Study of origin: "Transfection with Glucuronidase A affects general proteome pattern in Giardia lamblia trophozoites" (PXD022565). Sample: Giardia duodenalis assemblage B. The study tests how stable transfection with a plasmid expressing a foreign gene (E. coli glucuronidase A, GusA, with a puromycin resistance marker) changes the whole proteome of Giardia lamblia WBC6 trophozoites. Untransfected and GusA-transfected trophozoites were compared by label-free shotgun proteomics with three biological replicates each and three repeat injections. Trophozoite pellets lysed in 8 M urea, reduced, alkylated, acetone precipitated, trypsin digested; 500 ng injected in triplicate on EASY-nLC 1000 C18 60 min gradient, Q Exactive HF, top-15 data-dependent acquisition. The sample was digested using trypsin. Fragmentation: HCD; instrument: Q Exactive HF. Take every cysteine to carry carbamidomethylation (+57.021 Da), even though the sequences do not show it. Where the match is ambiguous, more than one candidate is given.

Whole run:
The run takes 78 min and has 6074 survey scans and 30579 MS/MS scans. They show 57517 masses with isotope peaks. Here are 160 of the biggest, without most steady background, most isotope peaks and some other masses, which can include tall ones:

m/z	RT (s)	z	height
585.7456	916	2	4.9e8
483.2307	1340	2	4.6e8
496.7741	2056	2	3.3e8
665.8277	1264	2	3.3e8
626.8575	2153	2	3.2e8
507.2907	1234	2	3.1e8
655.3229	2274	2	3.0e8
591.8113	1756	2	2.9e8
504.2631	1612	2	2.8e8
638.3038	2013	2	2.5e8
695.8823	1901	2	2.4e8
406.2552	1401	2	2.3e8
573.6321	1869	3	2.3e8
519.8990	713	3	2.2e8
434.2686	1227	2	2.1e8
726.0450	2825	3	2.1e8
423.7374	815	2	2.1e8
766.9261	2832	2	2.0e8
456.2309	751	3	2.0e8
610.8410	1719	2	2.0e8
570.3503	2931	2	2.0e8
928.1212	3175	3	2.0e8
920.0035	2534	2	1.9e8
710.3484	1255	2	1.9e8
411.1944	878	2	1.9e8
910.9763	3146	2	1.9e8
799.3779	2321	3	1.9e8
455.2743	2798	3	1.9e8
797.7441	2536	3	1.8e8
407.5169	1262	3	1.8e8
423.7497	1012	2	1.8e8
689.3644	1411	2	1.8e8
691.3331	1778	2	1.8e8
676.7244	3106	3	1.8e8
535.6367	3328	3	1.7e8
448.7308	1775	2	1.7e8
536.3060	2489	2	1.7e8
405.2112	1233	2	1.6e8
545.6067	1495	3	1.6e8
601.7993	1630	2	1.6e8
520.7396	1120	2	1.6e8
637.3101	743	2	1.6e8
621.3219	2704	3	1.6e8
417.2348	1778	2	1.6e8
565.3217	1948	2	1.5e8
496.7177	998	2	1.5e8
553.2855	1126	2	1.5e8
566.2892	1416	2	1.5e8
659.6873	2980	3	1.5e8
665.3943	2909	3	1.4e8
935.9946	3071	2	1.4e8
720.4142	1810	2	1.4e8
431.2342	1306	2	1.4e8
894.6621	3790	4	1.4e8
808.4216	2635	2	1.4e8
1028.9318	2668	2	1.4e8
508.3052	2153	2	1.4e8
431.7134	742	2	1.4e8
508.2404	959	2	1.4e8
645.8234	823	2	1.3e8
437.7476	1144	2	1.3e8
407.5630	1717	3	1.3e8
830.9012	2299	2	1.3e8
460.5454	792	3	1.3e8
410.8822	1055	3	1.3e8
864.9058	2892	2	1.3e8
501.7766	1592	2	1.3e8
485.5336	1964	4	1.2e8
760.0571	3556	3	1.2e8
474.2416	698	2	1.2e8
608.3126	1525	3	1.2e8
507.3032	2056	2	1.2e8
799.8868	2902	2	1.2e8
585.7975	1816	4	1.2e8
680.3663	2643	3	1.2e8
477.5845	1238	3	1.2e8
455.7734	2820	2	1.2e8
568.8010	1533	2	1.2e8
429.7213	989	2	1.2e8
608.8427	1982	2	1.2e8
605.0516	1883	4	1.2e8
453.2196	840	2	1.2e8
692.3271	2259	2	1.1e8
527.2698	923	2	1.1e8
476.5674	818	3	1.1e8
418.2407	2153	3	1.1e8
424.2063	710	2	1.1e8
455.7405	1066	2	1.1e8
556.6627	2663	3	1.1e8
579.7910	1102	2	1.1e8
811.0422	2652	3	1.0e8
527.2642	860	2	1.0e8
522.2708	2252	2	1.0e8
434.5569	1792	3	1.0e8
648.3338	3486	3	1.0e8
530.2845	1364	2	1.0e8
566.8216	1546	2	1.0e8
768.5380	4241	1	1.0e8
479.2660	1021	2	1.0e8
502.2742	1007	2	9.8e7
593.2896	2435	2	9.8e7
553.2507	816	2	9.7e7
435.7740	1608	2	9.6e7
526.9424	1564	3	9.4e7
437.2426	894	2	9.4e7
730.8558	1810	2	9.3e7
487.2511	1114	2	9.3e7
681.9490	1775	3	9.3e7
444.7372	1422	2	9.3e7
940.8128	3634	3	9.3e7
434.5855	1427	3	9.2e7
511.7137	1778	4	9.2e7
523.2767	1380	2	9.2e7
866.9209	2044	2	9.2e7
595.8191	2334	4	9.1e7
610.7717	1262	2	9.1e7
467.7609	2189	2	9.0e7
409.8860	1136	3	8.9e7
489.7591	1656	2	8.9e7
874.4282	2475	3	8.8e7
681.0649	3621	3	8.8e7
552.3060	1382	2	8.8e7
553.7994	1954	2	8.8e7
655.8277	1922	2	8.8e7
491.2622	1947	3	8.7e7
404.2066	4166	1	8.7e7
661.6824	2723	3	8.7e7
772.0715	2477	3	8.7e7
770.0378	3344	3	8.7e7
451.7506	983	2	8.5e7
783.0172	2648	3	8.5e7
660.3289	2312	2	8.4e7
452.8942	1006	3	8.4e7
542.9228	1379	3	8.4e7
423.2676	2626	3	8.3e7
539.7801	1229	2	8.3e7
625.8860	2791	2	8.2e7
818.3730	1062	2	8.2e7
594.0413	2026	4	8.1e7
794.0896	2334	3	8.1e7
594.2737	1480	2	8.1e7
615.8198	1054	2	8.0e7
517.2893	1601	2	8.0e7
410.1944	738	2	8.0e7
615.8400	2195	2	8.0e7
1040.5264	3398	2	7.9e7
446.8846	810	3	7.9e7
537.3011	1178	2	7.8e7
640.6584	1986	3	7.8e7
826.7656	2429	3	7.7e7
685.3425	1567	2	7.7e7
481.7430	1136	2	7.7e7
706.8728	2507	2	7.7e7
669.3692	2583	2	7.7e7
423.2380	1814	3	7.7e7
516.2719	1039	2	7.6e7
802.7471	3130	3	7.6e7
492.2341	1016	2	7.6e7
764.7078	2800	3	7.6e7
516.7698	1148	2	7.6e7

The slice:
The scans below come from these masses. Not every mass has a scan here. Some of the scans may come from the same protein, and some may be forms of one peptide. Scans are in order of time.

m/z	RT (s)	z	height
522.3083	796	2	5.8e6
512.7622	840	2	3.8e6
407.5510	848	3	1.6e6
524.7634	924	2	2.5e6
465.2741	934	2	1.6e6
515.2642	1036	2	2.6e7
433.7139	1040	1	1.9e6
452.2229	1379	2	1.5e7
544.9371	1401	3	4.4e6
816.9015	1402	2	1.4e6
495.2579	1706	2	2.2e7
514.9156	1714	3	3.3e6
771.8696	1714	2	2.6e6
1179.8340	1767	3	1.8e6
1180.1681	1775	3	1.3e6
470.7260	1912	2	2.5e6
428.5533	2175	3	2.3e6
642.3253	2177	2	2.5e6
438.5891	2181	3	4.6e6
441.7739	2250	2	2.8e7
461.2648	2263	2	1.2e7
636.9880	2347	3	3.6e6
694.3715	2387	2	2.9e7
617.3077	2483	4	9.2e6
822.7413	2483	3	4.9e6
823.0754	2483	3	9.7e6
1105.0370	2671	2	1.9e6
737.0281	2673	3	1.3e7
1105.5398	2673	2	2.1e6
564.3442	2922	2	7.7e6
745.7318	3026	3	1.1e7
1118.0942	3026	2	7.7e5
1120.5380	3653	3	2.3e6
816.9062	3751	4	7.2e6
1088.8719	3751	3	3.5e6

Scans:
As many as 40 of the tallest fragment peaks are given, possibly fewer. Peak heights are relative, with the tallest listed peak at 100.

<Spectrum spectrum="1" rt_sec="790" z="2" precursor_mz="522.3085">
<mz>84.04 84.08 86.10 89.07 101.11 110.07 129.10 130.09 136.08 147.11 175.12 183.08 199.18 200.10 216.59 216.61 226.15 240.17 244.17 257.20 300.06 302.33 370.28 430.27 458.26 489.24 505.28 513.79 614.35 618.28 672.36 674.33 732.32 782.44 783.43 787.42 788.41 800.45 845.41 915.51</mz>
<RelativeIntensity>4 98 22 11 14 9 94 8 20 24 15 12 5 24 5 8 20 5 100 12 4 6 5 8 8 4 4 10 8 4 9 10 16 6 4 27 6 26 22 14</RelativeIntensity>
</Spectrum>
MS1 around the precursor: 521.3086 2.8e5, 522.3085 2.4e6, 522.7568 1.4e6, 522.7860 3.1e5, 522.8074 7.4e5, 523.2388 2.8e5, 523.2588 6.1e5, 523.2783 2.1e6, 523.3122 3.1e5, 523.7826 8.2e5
Annotated peaks:
ion	m/z
y1 +K	147.11
y2 +P	244.17
y4 +SV	430.27
y6 +ED	674.33
y7 +I	787.42
y8 +K	915.51
y8++	458.26
b2 +KK	257.20
b3 +I	370.28
b5 +ED	614.35
b7 +SV	800.45
y1-H2O	129.10
y1-NH3	130.09
y2-H2O	226.15
b2-NH3	240.17
b7-H2O	782.44
b7-NH3	783.43
a1	101.11
prec-NH3++	513.79
E-H2O immonium	84.04
K-NH3 immonium	84.08
L/I immonium	86.10
Top candidate: KKIEDSVPK - secure

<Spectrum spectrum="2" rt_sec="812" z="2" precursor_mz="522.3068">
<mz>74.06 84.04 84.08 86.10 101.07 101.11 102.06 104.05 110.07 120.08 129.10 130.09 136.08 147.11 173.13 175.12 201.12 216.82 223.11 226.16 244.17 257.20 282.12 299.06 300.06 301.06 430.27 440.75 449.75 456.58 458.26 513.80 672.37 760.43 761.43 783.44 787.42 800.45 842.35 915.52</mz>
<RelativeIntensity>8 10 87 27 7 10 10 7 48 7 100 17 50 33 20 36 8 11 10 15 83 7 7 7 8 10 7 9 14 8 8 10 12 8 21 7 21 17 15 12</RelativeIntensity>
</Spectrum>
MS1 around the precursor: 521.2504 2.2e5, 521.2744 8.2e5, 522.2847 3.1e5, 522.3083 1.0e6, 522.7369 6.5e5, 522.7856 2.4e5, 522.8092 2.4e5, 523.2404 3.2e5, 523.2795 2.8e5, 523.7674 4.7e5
Same precursor as scan 1 and at about the same time. Shared peaks include scan 1's b2, b7, y1, y2, y4, y7, y8 and y8++.
Annotated peaks:
ion	m/z
y1 +K	147.11
y2 +P	244.17
y4 +SV	430.27
y7 +IED	787.42
y8 +K	915.52
y8++	458.26
b2 +KK	257.20
b7	800.45
y1-H2O	129.10
y1-NH3	130.09
y2-H2O	226.16
y8-NH3++	449.75
a1	101.11
prec-NH3++	513.80
E-H2O immonium	84.04
K-NH3 immonium	84.08
L/I immonium	86.10
E immonium	102.06
Top candidate: KKIEDSVPK - secure

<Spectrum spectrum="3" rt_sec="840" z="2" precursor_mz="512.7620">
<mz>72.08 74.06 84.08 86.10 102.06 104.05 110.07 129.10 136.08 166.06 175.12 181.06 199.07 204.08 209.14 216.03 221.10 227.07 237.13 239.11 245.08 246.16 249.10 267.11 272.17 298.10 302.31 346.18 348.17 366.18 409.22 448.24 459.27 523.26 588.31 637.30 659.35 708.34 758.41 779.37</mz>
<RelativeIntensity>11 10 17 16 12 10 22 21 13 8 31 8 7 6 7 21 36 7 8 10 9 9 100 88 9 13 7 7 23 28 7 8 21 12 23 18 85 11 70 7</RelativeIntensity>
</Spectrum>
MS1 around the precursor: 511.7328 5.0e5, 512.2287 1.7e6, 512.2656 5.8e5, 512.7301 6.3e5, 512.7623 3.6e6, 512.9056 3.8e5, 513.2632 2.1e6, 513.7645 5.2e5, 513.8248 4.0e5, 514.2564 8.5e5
Annotated peaks:
ion	m/z
y1 +R	175.12
y3 +NG	346.18
y4 +L	459.27
y5 +E	588.31
y6 +A	659.35
y7 +V	758.41
y8++ +H	448.24
b2 +EH	267.11
b3 +V	366.18
b2-H2O	249.10
b3-H2O	348.17
a1	102.06
a2	239.11
internal HV-CO	209.14
internal HV	237.13
V immonium	72.08
L/I immonium	86.10
H immonium	110.07
Top candidate: EHVAELNGR - secure
Probable co-eluting peptide: EDAANNYAR (2+), giving b2 245.08, y2 246.16, y3 409.22, y4 523.26, y5 637.30, y6 708.34

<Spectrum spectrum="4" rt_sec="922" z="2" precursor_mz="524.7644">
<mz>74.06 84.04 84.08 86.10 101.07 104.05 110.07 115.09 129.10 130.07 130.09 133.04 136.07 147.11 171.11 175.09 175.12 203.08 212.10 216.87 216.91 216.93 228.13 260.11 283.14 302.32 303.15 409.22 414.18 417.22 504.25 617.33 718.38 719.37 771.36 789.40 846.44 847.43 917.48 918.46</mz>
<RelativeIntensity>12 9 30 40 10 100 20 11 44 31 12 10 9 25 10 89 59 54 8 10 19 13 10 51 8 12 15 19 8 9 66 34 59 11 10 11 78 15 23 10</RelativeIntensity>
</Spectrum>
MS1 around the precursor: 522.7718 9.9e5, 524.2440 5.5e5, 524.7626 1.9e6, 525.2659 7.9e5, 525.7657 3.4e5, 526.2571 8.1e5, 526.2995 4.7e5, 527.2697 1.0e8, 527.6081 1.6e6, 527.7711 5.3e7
Annotated peaks:
ion	m/z
y1 +R	175.12
y3 +QN	417.22
y4 +S	504.25
y5 +I	617.33
y6 +T	718.38
y8 +GA	846.44
y9 +A	917.48
b2 +MA	203.08
b3 +G	260.11
b5-H2O	414.18
a2	175.09
T immonium	74.06
Q-NH3 immonium	84.04
L/I immonium	86.10
Q immonium	101.07
M immonium	104.05
Top candidate: MAGATISQNR - secure

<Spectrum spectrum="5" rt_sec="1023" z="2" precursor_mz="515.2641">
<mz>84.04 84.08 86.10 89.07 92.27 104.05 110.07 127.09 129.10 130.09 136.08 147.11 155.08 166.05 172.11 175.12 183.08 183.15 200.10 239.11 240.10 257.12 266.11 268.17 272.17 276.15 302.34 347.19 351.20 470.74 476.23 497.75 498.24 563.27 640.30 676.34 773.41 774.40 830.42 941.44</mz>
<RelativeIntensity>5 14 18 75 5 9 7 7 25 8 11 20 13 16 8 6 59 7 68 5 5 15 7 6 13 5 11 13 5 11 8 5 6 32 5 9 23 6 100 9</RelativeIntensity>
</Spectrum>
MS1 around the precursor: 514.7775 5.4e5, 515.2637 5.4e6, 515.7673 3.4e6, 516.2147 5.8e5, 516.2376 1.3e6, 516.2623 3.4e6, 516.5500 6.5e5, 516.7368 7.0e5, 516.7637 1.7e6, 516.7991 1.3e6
Annotated peaks:
ion	m/z
y1 +K	147.11
y2 +E	276.15
y3 +A	347.19
y4 +E	476.23
y5 +S	563.27
y6 +L	676.34
y7 +P	773.41
y8 +G	830.42
b2 +AQ	200.10
b3 +G	257.12
y1-H2O	129.10
y1-NH3	130.09
y9-NH3	941.44
y9-H2O++	470.74
b2-NH3	183.08
b3-H2O	239.11
b3-NH3	240.10
a2	172.11
internal GP-CO	127.09
internal GP	155.08
internal GPL	268.17
E-H2O immonium	84.04
K-NH3 immonium	84.08
L/I immonium	86.10
Top candidate: AQGPLSEAEK - secure

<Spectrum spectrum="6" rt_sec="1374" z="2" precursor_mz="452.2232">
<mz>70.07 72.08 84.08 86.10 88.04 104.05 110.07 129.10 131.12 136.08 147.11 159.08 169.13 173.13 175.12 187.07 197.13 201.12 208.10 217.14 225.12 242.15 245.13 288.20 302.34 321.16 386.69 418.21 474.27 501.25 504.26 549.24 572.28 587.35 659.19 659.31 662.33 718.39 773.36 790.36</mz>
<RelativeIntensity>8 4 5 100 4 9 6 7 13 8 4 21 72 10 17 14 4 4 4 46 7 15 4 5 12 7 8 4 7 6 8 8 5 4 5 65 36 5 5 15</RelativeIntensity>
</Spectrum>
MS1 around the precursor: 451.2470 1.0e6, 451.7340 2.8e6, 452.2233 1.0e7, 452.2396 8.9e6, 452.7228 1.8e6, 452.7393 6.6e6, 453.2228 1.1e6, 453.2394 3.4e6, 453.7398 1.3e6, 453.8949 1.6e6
Annotated peaks:
ion	m/z
y1 +R	175.12
y3 +YY	501.25
y4 +A	572.28
y5 +S	659.31
y6 +M	790.36
b2 +LM	245.13
y2-NH3	321.16
a2	217.14
internal SA	159.08
L/I immonium	86.10
M immonium	104.05
Y immonium	136.08
Top candidate: LMSAYYR - secure

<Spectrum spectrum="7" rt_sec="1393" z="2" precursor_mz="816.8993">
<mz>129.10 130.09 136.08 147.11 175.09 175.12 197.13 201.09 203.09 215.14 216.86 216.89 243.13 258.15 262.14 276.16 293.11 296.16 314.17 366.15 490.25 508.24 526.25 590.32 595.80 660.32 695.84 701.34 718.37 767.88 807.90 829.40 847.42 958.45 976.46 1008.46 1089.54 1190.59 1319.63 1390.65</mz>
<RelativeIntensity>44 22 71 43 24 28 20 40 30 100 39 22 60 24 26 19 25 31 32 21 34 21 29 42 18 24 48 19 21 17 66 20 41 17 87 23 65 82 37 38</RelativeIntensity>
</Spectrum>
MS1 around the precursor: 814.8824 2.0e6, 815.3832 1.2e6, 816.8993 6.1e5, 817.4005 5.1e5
Annotated peaks:
ion	m/z
y1 +K	147.11
y2 +E	276.16
y5 +GKE	590.32
y6 +Q	718.37
y7 +E	847.42
y8 +E	976.46
y9 +L	1089.54
y10 +T	1190.59
y10++	595.80
y11 +E	1319.63
y11++	660.32
y12 +A	1390.65
y12++	695.84
b2 +EL	243.13
b3 +A	314.17
y1-H2O	129.10
y1-NH3	130.09
y2-H2O	258.15
y6-NH3	701.34
y7-H2O	829.40
y8-H2O	958.45
b3-H2O	296.16
b5-H2O	526.25
a2	215.14
prec-H2O++	807.90
internal AE	201.09
Top candidate: ELAETLEEQGKEEK - secure

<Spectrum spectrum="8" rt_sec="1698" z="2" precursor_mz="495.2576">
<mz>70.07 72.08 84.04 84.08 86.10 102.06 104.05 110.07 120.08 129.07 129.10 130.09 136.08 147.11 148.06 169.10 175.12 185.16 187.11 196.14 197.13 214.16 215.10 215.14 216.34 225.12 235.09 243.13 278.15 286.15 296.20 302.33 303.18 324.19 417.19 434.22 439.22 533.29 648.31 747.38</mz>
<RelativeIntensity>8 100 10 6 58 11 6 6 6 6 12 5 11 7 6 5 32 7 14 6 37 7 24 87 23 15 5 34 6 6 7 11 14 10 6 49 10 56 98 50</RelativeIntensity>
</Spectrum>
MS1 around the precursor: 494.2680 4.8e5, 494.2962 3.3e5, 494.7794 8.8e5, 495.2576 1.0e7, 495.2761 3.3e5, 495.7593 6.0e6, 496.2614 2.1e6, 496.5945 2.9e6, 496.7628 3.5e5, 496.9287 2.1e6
Annotated peaks:
ion	m/z
y1 +R	175.12
y2 +Q	303.18
y3 +M	434.22
y4 +V	533.29
y5 +D	648.31
y6 +V	747.38
b2 +EL	243.13
y2-NH3	286.15
y3-NH3	417.19
b2-H2O	225.12
b3-H2O	324.19
b4-H2O	439.22
a1	102.06
a2	215.14
internal VD-CO	187.11
internal VD	215.10
V immonium	72.08
E-H2O immonium	84.04
L/I immonium	86.10
M immonium	104.05
Top candidate: ELVDVMQR - secure

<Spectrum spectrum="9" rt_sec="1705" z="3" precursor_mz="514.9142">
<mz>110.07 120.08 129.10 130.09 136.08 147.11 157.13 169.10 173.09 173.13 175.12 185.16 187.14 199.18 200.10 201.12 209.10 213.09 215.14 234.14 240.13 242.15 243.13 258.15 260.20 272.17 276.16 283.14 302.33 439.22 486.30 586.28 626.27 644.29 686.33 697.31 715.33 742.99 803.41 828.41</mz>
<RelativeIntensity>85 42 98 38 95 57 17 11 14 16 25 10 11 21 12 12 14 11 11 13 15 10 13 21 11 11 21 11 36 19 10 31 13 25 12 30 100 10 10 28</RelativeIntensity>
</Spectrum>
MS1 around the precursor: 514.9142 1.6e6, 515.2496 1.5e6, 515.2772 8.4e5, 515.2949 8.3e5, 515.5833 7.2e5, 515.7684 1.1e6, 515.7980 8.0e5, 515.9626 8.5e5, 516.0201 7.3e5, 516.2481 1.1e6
Annotated peaks:
ion	m/z
y1 +K	147.11
y2 +E	276.16
y3 +Y	439.22
y4 +F	586.28
b6	644.29
b7 +A	715.33
b8 +I	828.41
y1-H2O	129.10
y1-NH3	130.09
y2-H2O	258.15
b6-H2O	626.27
b7-H2O	697.31
internal PD	213.09
internal IE-CO	215.14
internal IE	243.13
F immonium	120.08
Y immonium	136.08
Top candidate: KPDTDSAIEFYEK - secure

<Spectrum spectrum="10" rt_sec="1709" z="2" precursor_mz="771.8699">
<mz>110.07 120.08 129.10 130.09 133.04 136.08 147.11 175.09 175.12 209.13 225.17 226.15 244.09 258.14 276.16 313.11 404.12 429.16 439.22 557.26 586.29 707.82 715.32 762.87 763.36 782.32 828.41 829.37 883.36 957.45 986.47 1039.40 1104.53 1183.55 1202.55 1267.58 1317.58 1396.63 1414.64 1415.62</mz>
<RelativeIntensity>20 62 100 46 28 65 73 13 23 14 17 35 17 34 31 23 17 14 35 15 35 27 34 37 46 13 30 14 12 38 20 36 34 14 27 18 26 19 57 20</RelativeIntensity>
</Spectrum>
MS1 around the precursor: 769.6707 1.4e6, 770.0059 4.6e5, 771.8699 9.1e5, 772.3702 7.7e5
Same neutral mass as scan 9, at another charge and at about the same time. The peaks in common include scan 9's b7, b8, y1, y2, y3 and y4.
Annotated peaks:
ion	m/z
y1 +K	147.11
y2 +E	276.16
y3 +Y	439.22
y4 +F	586.29
y8	986.47
y10 +TD	1202.55
y11 +D	1317.58
y12 +P	1414.64
y12++	707.82
b2 +KP	226.15
b5 +DTD	557.26
b7 +SA	715.32
b8 +I	828.41
b9 +E	957.45
b10 +F	1104.53
b11 +Y	1267.58
b12 +E	1396.63
y1-H2O	129.10
y1-NH3	130.09
y2-H2O	258.14
b2-NH3	209.13
prec-H2O++	762.87
prec-NH3++	763.36
internal PDTD	429.16
F immonium	120.08
Y immonium	136.08
Top candidate: KPDTDSAIEFYEK - secure

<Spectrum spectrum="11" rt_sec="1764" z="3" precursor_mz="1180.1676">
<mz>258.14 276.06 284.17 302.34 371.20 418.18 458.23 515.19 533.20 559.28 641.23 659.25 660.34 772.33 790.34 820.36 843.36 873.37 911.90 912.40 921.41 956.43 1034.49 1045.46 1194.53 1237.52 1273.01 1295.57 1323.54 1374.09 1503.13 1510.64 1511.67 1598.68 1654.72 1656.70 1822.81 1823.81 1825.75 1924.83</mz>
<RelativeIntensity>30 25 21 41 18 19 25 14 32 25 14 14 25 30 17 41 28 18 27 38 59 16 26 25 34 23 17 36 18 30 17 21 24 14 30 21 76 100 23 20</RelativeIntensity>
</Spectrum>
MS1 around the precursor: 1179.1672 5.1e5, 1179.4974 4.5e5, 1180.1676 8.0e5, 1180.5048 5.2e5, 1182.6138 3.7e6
Annotated peaks:
ion	m/z
y2 +HK	284.17
y3 +S	371.20
y4 +S	458.23
y5 +T	559.28
y6 +T	660.34
y7 +C	820.36
y8 +T	921.41
y9 +L	1034.49
y10 +C	1194.53
y11 +T	1295.57
y13 +SQ[+0.9840]	1511.67
y14 +S	1598.68
y17 +PAG	1823.81
y17++	912.40
y18 +T	1924.83
y23++	1237.52
y24++ +A	1273.01
y25++ +T	1323.54
y26++ +T	1374.09
b3 +TGV	258.14
b4 +C	418.18
b5 +D	533.20
b8 +GSL	790.34
b5-H2O	515.19
b7-H2O	659.25
b8-H2O	772.33
b9-H2O	873.37
b11-H2O	1045.46
internal CD	276.06
Top candidate: TGVCDGSLTTAGCATCTPAGSSQ[+0.9840]TCLTCTTSSHK with an M+2 precursor - probable

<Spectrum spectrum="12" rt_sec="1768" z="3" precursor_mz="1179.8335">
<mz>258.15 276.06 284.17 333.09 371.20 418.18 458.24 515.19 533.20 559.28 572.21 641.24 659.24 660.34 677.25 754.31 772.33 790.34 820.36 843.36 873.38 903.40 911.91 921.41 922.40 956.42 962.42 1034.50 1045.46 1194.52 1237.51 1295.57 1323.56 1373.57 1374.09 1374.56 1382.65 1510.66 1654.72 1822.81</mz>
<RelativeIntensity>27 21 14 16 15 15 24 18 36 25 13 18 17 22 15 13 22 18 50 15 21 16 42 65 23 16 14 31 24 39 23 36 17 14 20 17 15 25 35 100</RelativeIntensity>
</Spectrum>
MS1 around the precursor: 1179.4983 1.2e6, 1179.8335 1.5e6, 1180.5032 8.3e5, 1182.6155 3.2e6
Annotated peaks:
ion	m/z
y2 +HK	284.17
y3 +S	371.20
y4 +S	458.24
y5 +T	559.28
y6 +T	660.34
y7 +C	820.36
y8 +T	921.41
y9 +L	1034.50
y10 +C	1194.52
y11 +T	1295.57
y13 +SQ	1510.66
y15 +GS	1654.72
y17 +PA	1822.81
y17++	911.91
y18++ +T	962.42
y26++	1373.57
b3 +TGV	258.15
b4 +C	418.18
b5 +D	533.20
b7 +GS	677.25
b8 +L	790.34
y8-H2O	903.40
b5-H2O	515.19
b6-H2O	572.21
b7-H2O	659.24
b8-H2O	772.33
b9-H2O	873.38
b11-H2O	1045.46
internal CD	276.06
internal CDG	333.09
Top candidate: TGVCDGSLTTAGCATCTPAGSSQTCLTCTTSSHK with an M+2 precursor - secure

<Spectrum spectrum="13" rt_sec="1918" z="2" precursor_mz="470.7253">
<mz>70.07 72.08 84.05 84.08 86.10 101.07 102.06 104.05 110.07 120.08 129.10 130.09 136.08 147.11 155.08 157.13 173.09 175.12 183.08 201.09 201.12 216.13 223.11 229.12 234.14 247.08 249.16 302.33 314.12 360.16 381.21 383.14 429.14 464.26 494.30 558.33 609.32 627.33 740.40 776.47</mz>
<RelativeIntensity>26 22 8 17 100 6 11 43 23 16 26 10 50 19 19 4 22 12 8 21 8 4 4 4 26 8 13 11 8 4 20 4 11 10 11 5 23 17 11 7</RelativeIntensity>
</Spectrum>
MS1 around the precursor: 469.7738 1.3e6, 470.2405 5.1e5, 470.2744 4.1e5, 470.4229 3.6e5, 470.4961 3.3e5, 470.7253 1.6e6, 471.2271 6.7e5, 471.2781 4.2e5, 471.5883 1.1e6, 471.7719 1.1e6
Annotated peaks:
ion	m/z
y1 +K	147.11
y2 +S	234.14
y3 +F	381.21
y4 +L	494.30
y5 +D	609.32
b2 +EA	201.09
y1-H2O	129.10
y1-NH3	130.09
y2-H2O	216.13
b2-H2O	183.08
b3-H2O	314.12
b4-H2O	429.14
a1	102.06
a2	173.09
internal DL-CO	201.12
internal DL	229.12
internal MD	247.08
internal MDL	360.16
E-H2O immonium	84.05
K-NH3 immonium	84.08
L/I immonium	86.10
M immonium	104.05
F immonium	120.08
Top candidate: EAMDLFSK - secure

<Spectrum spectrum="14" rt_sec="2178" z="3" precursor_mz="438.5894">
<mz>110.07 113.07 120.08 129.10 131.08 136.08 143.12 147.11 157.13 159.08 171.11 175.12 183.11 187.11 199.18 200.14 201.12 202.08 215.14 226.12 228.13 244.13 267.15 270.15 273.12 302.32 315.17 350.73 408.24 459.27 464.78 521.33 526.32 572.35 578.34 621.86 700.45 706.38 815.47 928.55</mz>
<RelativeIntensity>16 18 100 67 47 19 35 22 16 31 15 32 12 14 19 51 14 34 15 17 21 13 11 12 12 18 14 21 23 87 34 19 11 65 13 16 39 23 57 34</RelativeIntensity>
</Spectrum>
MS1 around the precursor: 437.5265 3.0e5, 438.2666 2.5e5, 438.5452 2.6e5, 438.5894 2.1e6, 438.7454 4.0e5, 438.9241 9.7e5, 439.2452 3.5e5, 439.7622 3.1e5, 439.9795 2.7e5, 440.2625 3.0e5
Annotated peaks:
ion	m/z
y1 +R	175.12
y4 +GNI	459.27
y5 +I	572.35
y6 +K	700.45
y6++	350.73
y7 +D	815.47
y7++	408.24
y8 +L	928.55
y8++	464.78
y9++ +I	521.33
y10++ +N	578.34
y11++ +S	621.86
b2 +AS	159.08
b3 +N	273.12
a2	131.08
internal IG-CO	143.12
internal IG	171.11
internal NI-CO	200.14
internal SN	202.08
internal NI	228.13
internal DK	244.13
internal SNI	315.17
Top candidate: ASNILDKIGNIR - secure

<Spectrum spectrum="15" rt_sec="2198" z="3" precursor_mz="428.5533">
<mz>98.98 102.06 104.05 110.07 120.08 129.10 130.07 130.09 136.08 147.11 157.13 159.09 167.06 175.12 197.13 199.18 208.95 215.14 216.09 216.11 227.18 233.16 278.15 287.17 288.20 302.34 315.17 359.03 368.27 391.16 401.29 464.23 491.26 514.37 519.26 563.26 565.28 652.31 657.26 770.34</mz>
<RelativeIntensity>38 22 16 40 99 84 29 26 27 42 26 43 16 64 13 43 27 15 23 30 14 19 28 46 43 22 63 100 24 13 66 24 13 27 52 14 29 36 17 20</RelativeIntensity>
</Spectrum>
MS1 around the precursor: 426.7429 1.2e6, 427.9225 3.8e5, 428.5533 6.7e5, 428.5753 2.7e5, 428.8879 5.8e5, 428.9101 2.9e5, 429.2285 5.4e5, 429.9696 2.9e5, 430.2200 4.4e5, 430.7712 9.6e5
Annotated peaks:
ion	m/z
y1 +K	147.11
y2 +M	278.15
y3 +W	464.23
y4 +T	565.28
y5 +S	652.31
b5	519.26
y1-H2O	129.10
y1-NH3	130.09
a5	491.26
internal FGGE	391.16
E immonium	102.06
M immonium	104.05
F immonium	120.08
W immonium	159.09
Top candidate: KFGGELSTWMK - secure

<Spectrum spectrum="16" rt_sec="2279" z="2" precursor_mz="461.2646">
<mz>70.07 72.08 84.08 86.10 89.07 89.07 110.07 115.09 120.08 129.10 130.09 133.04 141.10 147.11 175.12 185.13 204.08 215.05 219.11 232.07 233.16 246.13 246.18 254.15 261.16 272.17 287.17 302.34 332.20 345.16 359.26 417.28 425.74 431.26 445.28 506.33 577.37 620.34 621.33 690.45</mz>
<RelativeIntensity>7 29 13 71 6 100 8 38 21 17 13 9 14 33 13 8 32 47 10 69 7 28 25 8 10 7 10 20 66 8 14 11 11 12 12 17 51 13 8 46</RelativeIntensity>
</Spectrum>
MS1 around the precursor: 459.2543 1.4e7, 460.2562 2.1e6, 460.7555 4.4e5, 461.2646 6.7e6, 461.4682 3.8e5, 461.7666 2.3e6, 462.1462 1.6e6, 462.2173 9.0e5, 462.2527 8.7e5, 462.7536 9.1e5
Annotated peaks:
ion	m/z
y1 +K	147.11
y2 +V	246.18
y3 +L	359.26
y4 +F	506.33
y5 +A	577.37
y6 +I	690.45
y7++ +C	425.74
b2 +AC	232.07
b3 +I	345.16
y1-H2O	129.10
y1-NH3	130.09
a2	204.08
internal IA	185.13
internal AF	219.11
internal FL-CO	233.16
internal FL	261.16
internal IAF	332.20
internal AFLV	431.26
internal IAFL	445.28
V immonium	72.08
K-NH3 immonium	84.08
L/I immonium	86.10
F immonium	120.08
C(cam) immonium	133.04
Top candidate: ACIAFLVK - secure

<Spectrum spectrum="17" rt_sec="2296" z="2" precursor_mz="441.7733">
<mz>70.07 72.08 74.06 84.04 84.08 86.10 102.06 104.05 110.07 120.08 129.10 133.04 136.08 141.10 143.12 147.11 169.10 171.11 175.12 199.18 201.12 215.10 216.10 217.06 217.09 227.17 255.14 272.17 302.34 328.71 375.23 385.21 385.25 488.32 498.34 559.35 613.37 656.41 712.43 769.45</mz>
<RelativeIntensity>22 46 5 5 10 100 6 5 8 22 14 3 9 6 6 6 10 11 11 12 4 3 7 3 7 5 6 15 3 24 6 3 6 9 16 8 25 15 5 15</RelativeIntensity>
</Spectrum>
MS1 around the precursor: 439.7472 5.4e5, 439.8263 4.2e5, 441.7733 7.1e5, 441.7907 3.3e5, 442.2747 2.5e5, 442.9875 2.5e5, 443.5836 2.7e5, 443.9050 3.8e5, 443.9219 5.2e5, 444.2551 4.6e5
Annotated peaks:
ion	m/z
y1 +R	175.12
y2 +P	272.17
y3 +I	385.25
y4 +L	498.34
y5 +D	613.37
y6 +V	712.43
y7 +G	769.45
b2 +LG	171.11
b4 +VD	385.21
y2-NH3	255.14
a2	143.12
internal LI-CO	199.18
internal VD	215.10
internal LI	227.17
P immonium	70.07
V immonium	72.08
L/I immonium	86.10
Top candidate: LGVDLIPR - secure

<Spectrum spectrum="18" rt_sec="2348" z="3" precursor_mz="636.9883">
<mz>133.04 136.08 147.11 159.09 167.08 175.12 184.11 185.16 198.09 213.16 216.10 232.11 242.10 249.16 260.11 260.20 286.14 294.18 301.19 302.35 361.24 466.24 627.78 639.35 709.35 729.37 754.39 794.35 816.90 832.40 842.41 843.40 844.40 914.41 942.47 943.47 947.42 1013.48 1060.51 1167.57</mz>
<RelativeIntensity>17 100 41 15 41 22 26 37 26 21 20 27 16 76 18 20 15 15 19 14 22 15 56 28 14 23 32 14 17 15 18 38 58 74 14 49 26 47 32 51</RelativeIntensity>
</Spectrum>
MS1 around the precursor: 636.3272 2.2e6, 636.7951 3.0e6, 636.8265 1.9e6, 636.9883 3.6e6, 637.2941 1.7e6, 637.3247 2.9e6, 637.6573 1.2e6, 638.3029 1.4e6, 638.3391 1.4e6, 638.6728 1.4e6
Annotated peaks:
ion	m/z
y1 +K	147.11
y2 +F	294.18
y6	709.35
y10	1167.57
y14++	816.90
a2	249.16
internal NTLH	466.24
Y immonium	136.08
Top candidate: YINTLHPDFVASQEFK - favoured

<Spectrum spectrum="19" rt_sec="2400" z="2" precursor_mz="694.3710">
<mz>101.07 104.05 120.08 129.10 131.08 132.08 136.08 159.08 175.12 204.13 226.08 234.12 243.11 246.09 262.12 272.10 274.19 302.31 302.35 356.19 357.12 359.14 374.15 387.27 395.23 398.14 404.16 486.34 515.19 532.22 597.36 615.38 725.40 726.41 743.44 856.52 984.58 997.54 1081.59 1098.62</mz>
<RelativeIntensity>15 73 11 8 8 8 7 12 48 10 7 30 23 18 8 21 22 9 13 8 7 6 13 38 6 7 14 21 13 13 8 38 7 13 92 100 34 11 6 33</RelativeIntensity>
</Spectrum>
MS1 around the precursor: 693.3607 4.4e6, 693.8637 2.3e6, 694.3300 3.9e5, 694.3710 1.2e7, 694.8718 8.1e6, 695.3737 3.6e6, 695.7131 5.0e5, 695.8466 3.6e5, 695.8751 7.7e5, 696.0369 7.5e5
Annotated peaks:
ion	m/z
y1 +R	175.12
y2 +V	274.19
y3 +L	387.27
y4 +V	486.34
y5 +E	615.38
y6 +Q	743.44
y7 +L	856.52
y8 +Q	984.58
y9 +N	1098.62
b2 +AS	159.08
b4 +MN	404.16
b5 +Q	532.22
y6-NH3	726.41
y9-NH3	1081.59
b3-H2O	272.10
b5-NH3	515.19
a2	131.08
a3	262.12
internal NQ	243.11
internal MN	246.09
internal NQL	356.19
internal MNQ	374.15
Q immonium	101.07
M immonium	104.05
Top candidate: ASMNQLQEVLVR - secure

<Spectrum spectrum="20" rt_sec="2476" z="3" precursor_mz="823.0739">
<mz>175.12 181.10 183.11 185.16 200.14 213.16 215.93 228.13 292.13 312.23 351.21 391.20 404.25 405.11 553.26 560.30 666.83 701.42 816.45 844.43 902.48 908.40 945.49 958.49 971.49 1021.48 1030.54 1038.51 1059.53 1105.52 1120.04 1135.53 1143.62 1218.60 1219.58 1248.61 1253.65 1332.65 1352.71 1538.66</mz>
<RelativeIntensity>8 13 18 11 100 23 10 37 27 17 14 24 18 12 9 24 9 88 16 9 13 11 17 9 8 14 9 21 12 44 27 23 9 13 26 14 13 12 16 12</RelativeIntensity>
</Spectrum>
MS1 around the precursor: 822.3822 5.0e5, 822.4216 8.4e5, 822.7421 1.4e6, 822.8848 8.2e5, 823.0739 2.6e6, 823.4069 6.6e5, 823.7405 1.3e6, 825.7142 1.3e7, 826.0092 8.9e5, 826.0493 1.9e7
Annotated peaks:
ion	m/z
y3 +KEK	404.25
y6 +PSI	701.42
y6++	351.21
y7 +D	816.45
y8 +E	945.49
y9 +C	1105.52
y9++	553.26
y10 +L	1218.60
y18++	1038.51
y19++ +Y	1120.04
b2 +NL	228.13
b3 +Y	391.20
b10	1135.53
b11 +L	1248.61
a2	200.14
internal CED	405.11
Top candidate: NLYSGDKIEDLLCEDPSIKEK with an M+1 precursor - probable

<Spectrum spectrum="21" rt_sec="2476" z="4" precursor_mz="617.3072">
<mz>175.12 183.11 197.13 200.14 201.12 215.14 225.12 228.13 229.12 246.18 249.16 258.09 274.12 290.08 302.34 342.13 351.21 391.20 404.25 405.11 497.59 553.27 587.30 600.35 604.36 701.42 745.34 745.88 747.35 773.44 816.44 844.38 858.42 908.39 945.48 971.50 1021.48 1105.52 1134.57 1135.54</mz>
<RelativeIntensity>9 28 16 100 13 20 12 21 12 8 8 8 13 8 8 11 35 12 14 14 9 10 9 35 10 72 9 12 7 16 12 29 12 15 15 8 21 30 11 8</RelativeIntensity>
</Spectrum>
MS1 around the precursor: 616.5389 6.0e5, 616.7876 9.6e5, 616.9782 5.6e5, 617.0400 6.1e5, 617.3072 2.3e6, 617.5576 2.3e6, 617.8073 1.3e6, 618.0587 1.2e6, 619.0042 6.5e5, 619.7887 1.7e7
Annotated peaks:
ion	m/z
y3 +KEK	404.25
y5 +SI	604.36
y6 +P	701.42
y6++	351.21
y7 +D	816.44
y8 +E	945.48
y9 +C	1105.52
y9++	553.27
b2 +NL	228.13
b3 +Y	391.20
a2	200.14
internal SI-H2O	183.11
internal SI	201.12
internal DL	229.12
internal LC	274.12
internal CE	290.08
internal EDP	342.13
internal CED	405.11
Top candidate: NLYSGDKIEDLLCEDPSIKEK - probable

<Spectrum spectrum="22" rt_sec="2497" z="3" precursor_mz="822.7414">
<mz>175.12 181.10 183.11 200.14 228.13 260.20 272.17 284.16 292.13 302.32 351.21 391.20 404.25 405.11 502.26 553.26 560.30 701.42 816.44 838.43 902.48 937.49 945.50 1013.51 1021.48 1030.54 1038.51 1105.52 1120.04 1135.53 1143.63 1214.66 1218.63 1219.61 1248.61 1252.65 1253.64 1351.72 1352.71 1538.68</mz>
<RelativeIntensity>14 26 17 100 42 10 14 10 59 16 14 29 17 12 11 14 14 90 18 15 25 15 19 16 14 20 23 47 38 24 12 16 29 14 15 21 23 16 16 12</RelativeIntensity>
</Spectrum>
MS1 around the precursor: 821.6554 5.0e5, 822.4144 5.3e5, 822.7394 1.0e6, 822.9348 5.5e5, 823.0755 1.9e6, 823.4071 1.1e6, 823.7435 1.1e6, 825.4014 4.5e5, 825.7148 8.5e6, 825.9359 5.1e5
Same neutral mass as scan 21, at another charge and at about the same time. Recurring here: scan 21's b3, y3, y6, y6++, y7, y8, y9 and y9++.
Annotated peaks:
ion	m/z
y3 +KEK	404.25
y6 +PSI	701.42
y6++	351.21
y7 +D	816.44
y8 +E	945.50
y9 +C	1105.52
y9++	553.26
y18++	1038.51
y19++ +Y	1120.04
b2 +NL	228.13
b3 +Y	391.20
b10	1135.53
b11 +L	1248.61
a2	200.14
internal CED	405.11
Top candidate: NLYSGDKIEDLLCEDPSIKEK - probable

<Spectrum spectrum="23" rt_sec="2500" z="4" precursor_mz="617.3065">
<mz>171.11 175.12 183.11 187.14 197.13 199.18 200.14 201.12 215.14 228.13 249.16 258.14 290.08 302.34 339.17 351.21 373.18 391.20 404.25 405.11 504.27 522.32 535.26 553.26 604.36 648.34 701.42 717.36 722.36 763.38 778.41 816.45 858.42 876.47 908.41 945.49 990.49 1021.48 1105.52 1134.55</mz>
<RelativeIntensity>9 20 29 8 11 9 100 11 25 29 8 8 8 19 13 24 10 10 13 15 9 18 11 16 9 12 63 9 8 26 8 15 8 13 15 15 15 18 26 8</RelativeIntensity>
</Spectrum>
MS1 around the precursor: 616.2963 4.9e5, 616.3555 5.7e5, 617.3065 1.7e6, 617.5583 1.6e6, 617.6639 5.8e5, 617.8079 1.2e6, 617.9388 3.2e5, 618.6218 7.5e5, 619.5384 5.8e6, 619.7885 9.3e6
The same precursor as scan 21 and at about the same time. Shared peaks include scan 21's y3, y5, y6, y6++, y7, y8, y9 and y9++.
Annotated peaks:
ion	m/z
y3 +KEK	404.25
y5 +SI	604.36
y6 +P	701.42
y6++	351.21
y7 +D	816.45
y8 +E	945.49
y9 +C	1105.52
y9++	553.26
b2 +NL	228.13
b3 +Y	391.20
y2-H2O	258.14
a2	200.14
internal SI-H2O	183.11
internal SI	201.12
internal CE	290.08
internal CED	405.11
Top candidate: NLYSGDKIEDLLCEDPSIKEK - probable

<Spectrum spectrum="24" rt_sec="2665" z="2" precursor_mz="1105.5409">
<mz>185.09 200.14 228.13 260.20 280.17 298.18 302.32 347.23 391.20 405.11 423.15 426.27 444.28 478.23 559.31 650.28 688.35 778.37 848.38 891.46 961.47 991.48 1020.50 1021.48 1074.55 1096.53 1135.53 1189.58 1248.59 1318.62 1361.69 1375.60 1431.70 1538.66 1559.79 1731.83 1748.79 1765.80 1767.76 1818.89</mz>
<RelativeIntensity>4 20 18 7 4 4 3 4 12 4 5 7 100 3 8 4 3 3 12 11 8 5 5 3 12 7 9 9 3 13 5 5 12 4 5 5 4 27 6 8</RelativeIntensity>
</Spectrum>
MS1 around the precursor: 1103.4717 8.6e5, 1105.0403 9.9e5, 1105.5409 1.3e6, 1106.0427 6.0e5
Annotated peaks:
ion	m/z
y2 +IK	260.20
y3 +S	347.23
y4 +P	444.28
y5 +D	559.31
y6 +E	688.35
y7 +C	848.38
y8 +L	961.47
y9 +L	1074.55
y10 +D	1189.58
y11 +E	1318.62
y12 +I	1431.70
y13 +K	1559.79
y15 +GD	1731.83
y16 +S	1818.89
y17++ +Y	991.48
b2 +NL	228.13
b3 +Y	391.20
b4 +S	478.23
b6 +GD	650.28
b7 +K	778.37
b8 +I	891.46
b9 +E	1020.50
b10 +D	1135.53
b12 +LL	1361.69
b15 +CED	1765.80
y4-H2O	426.27
b15-NH3	1748.79
a2	200.14
prec-NH3++	1096.53
internal PS	185.09
internal PSI-H2O	280.17
internal PSI	298.18
internal CED	405.11
internal YSGD	423.15
Top candidate: NLYSGDKIEDLLCEDPSIK with an M+1 precursor - secure

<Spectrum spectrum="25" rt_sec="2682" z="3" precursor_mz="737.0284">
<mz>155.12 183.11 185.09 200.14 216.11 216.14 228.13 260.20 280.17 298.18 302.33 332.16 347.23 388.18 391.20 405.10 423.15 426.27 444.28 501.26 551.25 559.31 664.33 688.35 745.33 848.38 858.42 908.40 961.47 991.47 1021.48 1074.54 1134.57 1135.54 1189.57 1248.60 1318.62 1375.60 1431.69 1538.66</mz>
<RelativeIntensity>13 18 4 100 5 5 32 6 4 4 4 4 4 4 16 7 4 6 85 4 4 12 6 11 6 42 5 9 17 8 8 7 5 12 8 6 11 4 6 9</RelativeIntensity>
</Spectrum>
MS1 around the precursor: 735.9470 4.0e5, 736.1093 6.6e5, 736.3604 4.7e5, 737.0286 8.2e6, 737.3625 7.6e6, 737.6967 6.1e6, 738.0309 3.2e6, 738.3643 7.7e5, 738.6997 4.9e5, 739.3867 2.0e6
Against scan 23, the neutral mass is about 257.13 Da lighter. The peaks in common include scan 23's b2 and b3. Moved by the same mass: that scan's y5 to 347.23 (y3 here), y6 to 444.28 (y4 here), y7 to 559.31 (y5 here), y8 to 688.35 (y6 here), y9 to 848.38 (y7 here).
Annotated peaks:
ion	m/z
y2 +IK	260.20
y3 +S	347.23
y4 +P	444.28
y5 +D	559.31
y6 +E	688.35
y7 +C	848.38
y8 +L	961.47
y9 +L	1074.54
y10 +D	1189.57
y11 +E	1318.62
y12 +I	1431.69
y17++	991.47
b2 +NL	228.13
b3 +Y	391.20
b10	1135.54
b11 +L	1248.60
y4-H2O	426.27
a2	200.14
internal PS	185.09
internal PSI-H2O	280.17
internal PSI	298.18
internal CED	405.10
internal YSGD	423.15
Top candidate: NLYSGDKIEDLLCEDPSIK - secure

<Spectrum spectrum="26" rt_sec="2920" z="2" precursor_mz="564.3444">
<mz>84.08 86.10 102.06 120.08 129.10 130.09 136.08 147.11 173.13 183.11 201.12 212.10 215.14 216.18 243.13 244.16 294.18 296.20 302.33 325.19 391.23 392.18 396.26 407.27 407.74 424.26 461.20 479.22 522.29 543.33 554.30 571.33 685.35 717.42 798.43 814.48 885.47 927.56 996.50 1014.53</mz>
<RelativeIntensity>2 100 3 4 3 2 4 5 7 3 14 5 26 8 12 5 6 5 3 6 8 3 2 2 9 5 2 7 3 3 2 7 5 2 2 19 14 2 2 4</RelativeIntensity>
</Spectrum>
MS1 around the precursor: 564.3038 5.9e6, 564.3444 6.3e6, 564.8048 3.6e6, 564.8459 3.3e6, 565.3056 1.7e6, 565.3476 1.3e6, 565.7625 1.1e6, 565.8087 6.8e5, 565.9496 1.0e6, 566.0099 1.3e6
Annotated peaks:
ion	m/z
y1 +K	147.11
y2 +P	244.16
y3 +F	391.23
y6 +NLV	717.42
y7 +P	814.48
y7++	407.74
y8 +I	927.56
b2 +IS	201.12
y1-H2O	129.10
y1-NH3	130.09
b2-H2O	183.11
b3-H2O	296.20
a2	173.13
internal PN	212.10
internal IPN	325.19
internal PNLV	424.26
internal PNLVF	571.33
K-NH3 immonium	84.08
L/I immonium	86.10
F immonium	120.08
Top candidate: ISIPNLVFPK - secure
Probable co-eluting peptide: IESLYDIFK (2+), giving b2 243.13, y2 294.18, y3 407.27, y4 522.29, y5 685.35, y7 885.47

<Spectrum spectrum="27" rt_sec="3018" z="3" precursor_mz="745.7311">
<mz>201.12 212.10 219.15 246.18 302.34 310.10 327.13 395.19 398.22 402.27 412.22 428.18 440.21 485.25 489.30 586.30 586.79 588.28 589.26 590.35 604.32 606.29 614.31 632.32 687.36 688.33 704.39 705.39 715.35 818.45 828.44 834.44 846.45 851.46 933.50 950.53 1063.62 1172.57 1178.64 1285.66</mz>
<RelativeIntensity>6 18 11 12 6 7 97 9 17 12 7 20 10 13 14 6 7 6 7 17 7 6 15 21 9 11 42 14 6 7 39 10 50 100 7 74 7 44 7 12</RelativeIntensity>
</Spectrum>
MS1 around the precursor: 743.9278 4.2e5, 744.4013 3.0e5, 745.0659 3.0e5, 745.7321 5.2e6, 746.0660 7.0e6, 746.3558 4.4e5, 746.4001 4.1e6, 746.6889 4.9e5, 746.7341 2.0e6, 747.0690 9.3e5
Annotated peaks:
ion	m/z
y2 +VK	246.18
y4 +GV	402.27
y5 +S	489.30
y6 +T	590.35
y7 +N	704.39
y8 +F	851.46
y9 +V	950.53
y10 +I	1063.62
y11 +D	1178.64
b3 +IFH	398.22
b4 +S	485.25
b5 +F	632.32
b7 +IT	846.45
b10 +PND	1172.57
b10++	586.79
b11 +I	1285.66
y7-NH3	687.36
y8-NH3	834.44
y9-NH3	933.50
b5-H2O	614.31
b7-H2O	828.44
a5	604.32
internal PN	212.10
internal PND	327.13
internal TPND	428.18
internal PNDI	440.21
Top candidate: IFHSFITPNDIVFNTSGVVK - secure

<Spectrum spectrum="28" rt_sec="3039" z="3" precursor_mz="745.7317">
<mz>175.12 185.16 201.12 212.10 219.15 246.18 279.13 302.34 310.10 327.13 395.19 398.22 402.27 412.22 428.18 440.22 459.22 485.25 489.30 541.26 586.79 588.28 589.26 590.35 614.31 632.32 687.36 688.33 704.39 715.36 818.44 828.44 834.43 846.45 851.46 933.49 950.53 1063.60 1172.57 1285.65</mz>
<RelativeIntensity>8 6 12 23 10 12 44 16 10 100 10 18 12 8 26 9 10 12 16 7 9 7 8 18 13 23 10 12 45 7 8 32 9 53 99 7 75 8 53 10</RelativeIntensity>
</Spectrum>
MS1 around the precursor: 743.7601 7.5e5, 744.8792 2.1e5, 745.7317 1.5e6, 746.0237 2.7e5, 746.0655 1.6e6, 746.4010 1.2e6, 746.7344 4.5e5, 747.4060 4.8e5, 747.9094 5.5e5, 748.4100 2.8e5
Same precursor as scan 27 and at about the same time. The peaks in common include that scan's y2, y4, y5, y6, y7, y8, y9 and y10.
Annotated peaks:
ion	m/z
y2 +VK	246.18
y4 +GV	402.27
y5 +S	489.30
y6 +T	590.35
y7 +N	704.39
y8 +F	851.46
y9 +V	950.53
y10 +I	1063.60
b3 +IFH	398.22
b4 +S	485.25
b5 +F	632.32
b7 +IT	846.45
b10 +PND	1172.57
b10++	586.79
b11 +I	1285.65
y8-NH3	834.43
y9-NH3	933.49
b5-H2O	614.31
b7-H2O	828.44
internal PN	212.10
internal PND	327.13
internal TPND	428.18
internal PNDI	440.22
Top candidate: IFHSFITPNDIVFNTSGVVK - secure

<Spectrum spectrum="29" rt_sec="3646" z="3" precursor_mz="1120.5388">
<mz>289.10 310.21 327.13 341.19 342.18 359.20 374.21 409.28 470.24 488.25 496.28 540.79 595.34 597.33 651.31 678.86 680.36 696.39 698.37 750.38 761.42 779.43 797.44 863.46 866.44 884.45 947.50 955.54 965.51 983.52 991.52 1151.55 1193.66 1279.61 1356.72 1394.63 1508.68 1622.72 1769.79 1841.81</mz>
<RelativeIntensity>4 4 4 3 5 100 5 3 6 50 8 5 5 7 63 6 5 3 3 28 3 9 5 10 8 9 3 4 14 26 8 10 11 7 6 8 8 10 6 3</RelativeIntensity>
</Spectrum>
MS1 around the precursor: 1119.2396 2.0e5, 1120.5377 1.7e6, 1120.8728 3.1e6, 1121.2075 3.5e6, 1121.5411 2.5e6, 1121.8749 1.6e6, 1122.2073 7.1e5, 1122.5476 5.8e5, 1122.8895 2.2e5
Annotated peaks:
ion	m/z
y3 +PSR	359.20
y4 +E	488.25
y5 +Y	651.31
y6 +V	750.38
y7 +L	863.46
y8 +Q	991.52
y9 +C	1151.55
y10 +Q	1279.61
y11 +D	1394.63
y12 +N	1508.68
y13 +N	1622.72
y14 +F	1769.79
b4	409.28
b6 +GE	595.34
b7 +T	696.39
b8 +T	797.44
b9 +W	983.52
b11 +PI	1193.66
b12 +Y	1356.72
y3-NH3	342.18
y4-H2O	470.24
b8-H2O	779.43
b9-H2O	965.51
internal QC	289.10
internal PVL	310.21
internal YY	327.13
internal PIY	374.21
internal PVLGE	496.28
Top candidate: VPVLGETTWPIYYAFNNDQCQLVYEPSR - secure

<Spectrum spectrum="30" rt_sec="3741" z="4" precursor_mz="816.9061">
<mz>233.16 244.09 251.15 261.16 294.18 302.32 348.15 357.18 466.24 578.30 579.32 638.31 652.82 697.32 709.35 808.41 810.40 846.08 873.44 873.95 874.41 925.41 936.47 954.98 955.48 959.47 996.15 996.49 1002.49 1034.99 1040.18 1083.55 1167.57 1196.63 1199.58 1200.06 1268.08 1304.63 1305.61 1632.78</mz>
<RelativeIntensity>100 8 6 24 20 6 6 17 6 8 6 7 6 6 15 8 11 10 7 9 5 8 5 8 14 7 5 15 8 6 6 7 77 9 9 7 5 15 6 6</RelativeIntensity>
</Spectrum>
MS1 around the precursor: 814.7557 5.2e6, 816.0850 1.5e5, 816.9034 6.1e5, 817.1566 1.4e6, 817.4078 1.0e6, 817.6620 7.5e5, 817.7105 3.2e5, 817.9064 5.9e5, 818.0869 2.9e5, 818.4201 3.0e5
Annotated peaks:
ion	m/z
y2 +FK	294.18
y5 +SQE	638.31
y6 +A	709.35
y7 +V	808.41
y8 +F	955.48
y10 +PD	1167.57
y11 +H	1304.63
y11++	652.82
y15++	873.44
y16++ +Y	954.98
y17++ +C	1034.99
y20++ +SEL	1199.58
y21++ +H	1268.08
y24+++ +DLI	959.47
b2 +FL	261.16
b9	1083.55
b10 +L	1196.63
b13 +CYI	1632.78
b26+++	1040.18
a2	233.16
internal QD	244.09
internal IH	251.15
internal LQD	357.18
internal NTLH	466.24
y15++ isotope	873.95
Top candidate: FLQDLIHSELCYINTLHPDFVASQEFK - secure

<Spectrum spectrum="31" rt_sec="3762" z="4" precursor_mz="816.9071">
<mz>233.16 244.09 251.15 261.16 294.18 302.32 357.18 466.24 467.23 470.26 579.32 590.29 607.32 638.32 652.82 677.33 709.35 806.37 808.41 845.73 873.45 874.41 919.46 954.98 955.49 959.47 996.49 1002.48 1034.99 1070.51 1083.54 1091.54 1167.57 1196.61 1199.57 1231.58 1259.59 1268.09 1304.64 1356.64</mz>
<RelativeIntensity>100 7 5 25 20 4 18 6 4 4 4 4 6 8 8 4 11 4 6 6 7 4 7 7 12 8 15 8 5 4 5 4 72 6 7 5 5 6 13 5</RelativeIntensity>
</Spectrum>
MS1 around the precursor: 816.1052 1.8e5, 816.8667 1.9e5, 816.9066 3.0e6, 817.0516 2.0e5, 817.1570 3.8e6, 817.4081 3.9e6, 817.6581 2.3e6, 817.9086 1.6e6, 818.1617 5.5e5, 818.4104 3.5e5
Same precursor as scan 30 and at about the same time. Shared peaks include that scan's y11, y11++, y15++, y16++, y17++, y20++, y21++ and y24+++.
Annotated peaks:
ion	m/z
y2 +FK	294.18
y5 +SQE	638.32
y6 +A	709.35
y7 +V	808.41
y8 +F	955.49
y9 +D	1070.51
y10 +P	1167.57
y11 +H	1304.64
y11++	652.82
y15++	873.45
y16++ +Y	954.98
y17++ +C	1034.99
y18++ +L	1091.54
y20++ +SE	1199.57
y21++ +H	1268.09
y21+++	845.73
y24+++ +DLI	959.47
b2 +FL	261.16
b9	1083.54
b10 +L	1196.61
b11 +C	1356.64
y21-NH3++	1259.59
b10-NH3++	590.29
a2	233.16
internal QD	244.09
internal IH	251.15
internal LQD	357.18
internal NTLH	466.24
internal LQDL	470.26
Top candidate: FLQDLIHSELCYINTLHPDFVASQEFK - secure

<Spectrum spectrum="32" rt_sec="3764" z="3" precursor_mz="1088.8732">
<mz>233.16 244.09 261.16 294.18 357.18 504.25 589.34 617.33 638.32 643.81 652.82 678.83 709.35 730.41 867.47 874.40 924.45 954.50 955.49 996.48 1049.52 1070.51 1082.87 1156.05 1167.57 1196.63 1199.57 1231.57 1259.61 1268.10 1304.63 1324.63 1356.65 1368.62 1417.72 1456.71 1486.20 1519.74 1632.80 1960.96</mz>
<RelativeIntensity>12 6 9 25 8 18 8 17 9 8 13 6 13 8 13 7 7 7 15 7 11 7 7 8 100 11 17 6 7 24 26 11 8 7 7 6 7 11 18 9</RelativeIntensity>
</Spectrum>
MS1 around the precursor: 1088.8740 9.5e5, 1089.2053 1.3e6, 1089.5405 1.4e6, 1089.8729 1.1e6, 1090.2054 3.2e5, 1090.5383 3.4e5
Same neutral mass as scan 31, in a different charge state and at about the same time. Recurring here: that scan's y6, y8, y9, y10, y11, y11++, y20++ and y21++.
Annotated peaks:
ion	m/z
y2 +FK	294.18
y5 +SQE	638.32
y6 +A	709.35
y8 +FV	955.49
y9 +D	1070.51
y10 +P	1167.57
y11 +H	1304.63
y11++	652.82
y12 +L	1417.72
y19++	1156.05
y20++ +S	1199.57
y21++ +H	1268.10
y22++ +I	1324.63
b2 +FL	261.16
b4 +QD	504.25
b5 +L	617.33
b6 +I	730.41
b7 +H	867.47
b8 +S	954.50
b10 +EL	1196.63
b11 +C	1356.65
b11++	678.83
b12 +Y	1519.74
b13 +I	1632.80
b15++ +NT	924.45
b16 +L	1960.96
b17++ +H	1049.52
y11-H2O++	643.81
a2	233.16
a5	589.34
prec-H2O+++	1082.87
internal QD	244.09
internal LQD	357.18
Top candidate: FLQDLIHSELCYINTLHPDFVASQEFK - secure

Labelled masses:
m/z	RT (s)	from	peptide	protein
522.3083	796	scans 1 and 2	KKIEDSVPK	Dynamin GTPase (A0A132NNZ5)
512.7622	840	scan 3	EHVAELNGR	Putative Alpha-SNAP (A0A132NMU4)
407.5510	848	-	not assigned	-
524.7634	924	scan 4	MAGATISQNR	-
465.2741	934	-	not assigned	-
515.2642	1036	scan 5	AQGPLSEAEK	Dynamin GTPase (A0A132NNZ5)
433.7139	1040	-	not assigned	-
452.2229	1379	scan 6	LMSAYYR	Dynamin GTPase (A0A132NNZ5)
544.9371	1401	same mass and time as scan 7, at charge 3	ELAETLEEQGKEEK	Putative Alpha-SNAP (A0A132NMU4)
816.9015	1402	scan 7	ELAETLEEQGKEEK	Putative Alpha-SNAP (A0A132NMU4)
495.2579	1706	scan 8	ELVDVMQR	Dynamin GTPase (A0A132NNZ5)
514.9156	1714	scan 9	KPDTDSAIEFYEK	Putative Alpha-SNAP (A0A132NMU4)
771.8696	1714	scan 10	KPDTDSAIEFYEK	Putative Alpha-SNAP (A0A132NMU4)
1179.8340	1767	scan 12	TGVCDGSLTTAGCATCTPAGSSQTCLTCTTSSHK with an M+2 precursor	-
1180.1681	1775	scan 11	TGVCDGSLTTAGCATCTPAGSSQ[+0.9840]TCLTCTTSSHK with an M+2 precursor	-
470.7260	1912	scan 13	EAMDLFSK	Putative Alpha-SNAP (A0A132NMU4)
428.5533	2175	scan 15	KFGGELSTWMK	-
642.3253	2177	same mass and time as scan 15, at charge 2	KFGGELSTWMK	-
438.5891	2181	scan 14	ASNILDKIGNIR	Dynamin GTPase (A0A132NNZ5)
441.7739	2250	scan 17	LGVDLIPR	Dynamin GTPase (A0A132NNZ5)
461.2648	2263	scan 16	ACIAFLVK	Dynamin GTPase (A0A132NNZ5)
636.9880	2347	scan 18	YINTLHPDFVASQEFK (uncertain)	Dynamin GTPase (A0A132NNZ5), if the peptide is right
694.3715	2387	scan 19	ASMNQLQEVLVR	Dynamin GTPase (A0A132NNZ5)
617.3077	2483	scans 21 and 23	NLYSGDKIEDLLCEDPSIKEK	Dynamin GTPase (A0A132NNZ5)
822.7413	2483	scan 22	NLYSGDKIEDLLCEDPSIKEK	Dynamin GTPase (A0A132NNZ5)
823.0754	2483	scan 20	NLYSGDKIEDLLCEDPSIKEK with an M+1 precursor	Dynamin GTPase (A0A132NNZ5)
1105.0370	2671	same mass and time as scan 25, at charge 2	NLYSGDKIEDLLCEDPSIK	Dynamin GTPase (A0A132NNZ5)
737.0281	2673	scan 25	NLYSGDKIEDLLCEDPSIK	Dynamin GTPase (A0A132NNZ5)
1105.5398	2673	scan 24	NLYSGDKIEDLLCEDPSIK with an M+1 precursor	Dynamin GTPase (A0A132NNZ5)
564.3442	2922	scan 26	ISIPNLVFPK	-
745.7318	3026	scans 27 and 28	IFHSFITPNDIVFNTSGVVK	-
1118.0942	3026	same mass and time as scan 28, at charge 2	IFHSFITPNDIVFNTSGVVK	-
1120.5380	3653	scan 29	VPVLGETTWPIYYAFNNDQCQLVYEPSR	-
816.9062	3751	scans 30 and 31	FLQDLIHSELCYINTLHPDFVASQEFK	Dynamin GTPase (A0A132NNZ5)
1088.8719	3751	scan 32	FLQDLIHSELCYINTLHPDFVASQEFK	Dynamin GTPase (A0A132NNZ5)

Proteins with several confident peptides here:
- Scans 1, 2, 5, 6, 8, 14, 16, 17, 19, 20, 21, 22, 23, 24, 25, 30, 31 and 32: 11 peptides of Dynamin GTPase (QR46_4229, A0A132NNZ5). These scans cover residues 493-519, 629-653, 657-706 and 712-731 of its 740 residues. Scan 18 may belong here too.
- Scans 3, 7, 9, 10 and 13: 4 peptides of Putative Alpha-SNAP (QR46_4645, A0A132NMU4). These scans cover residues 246-258, 337-350, 357-364 and 377-385 of its 519 residues.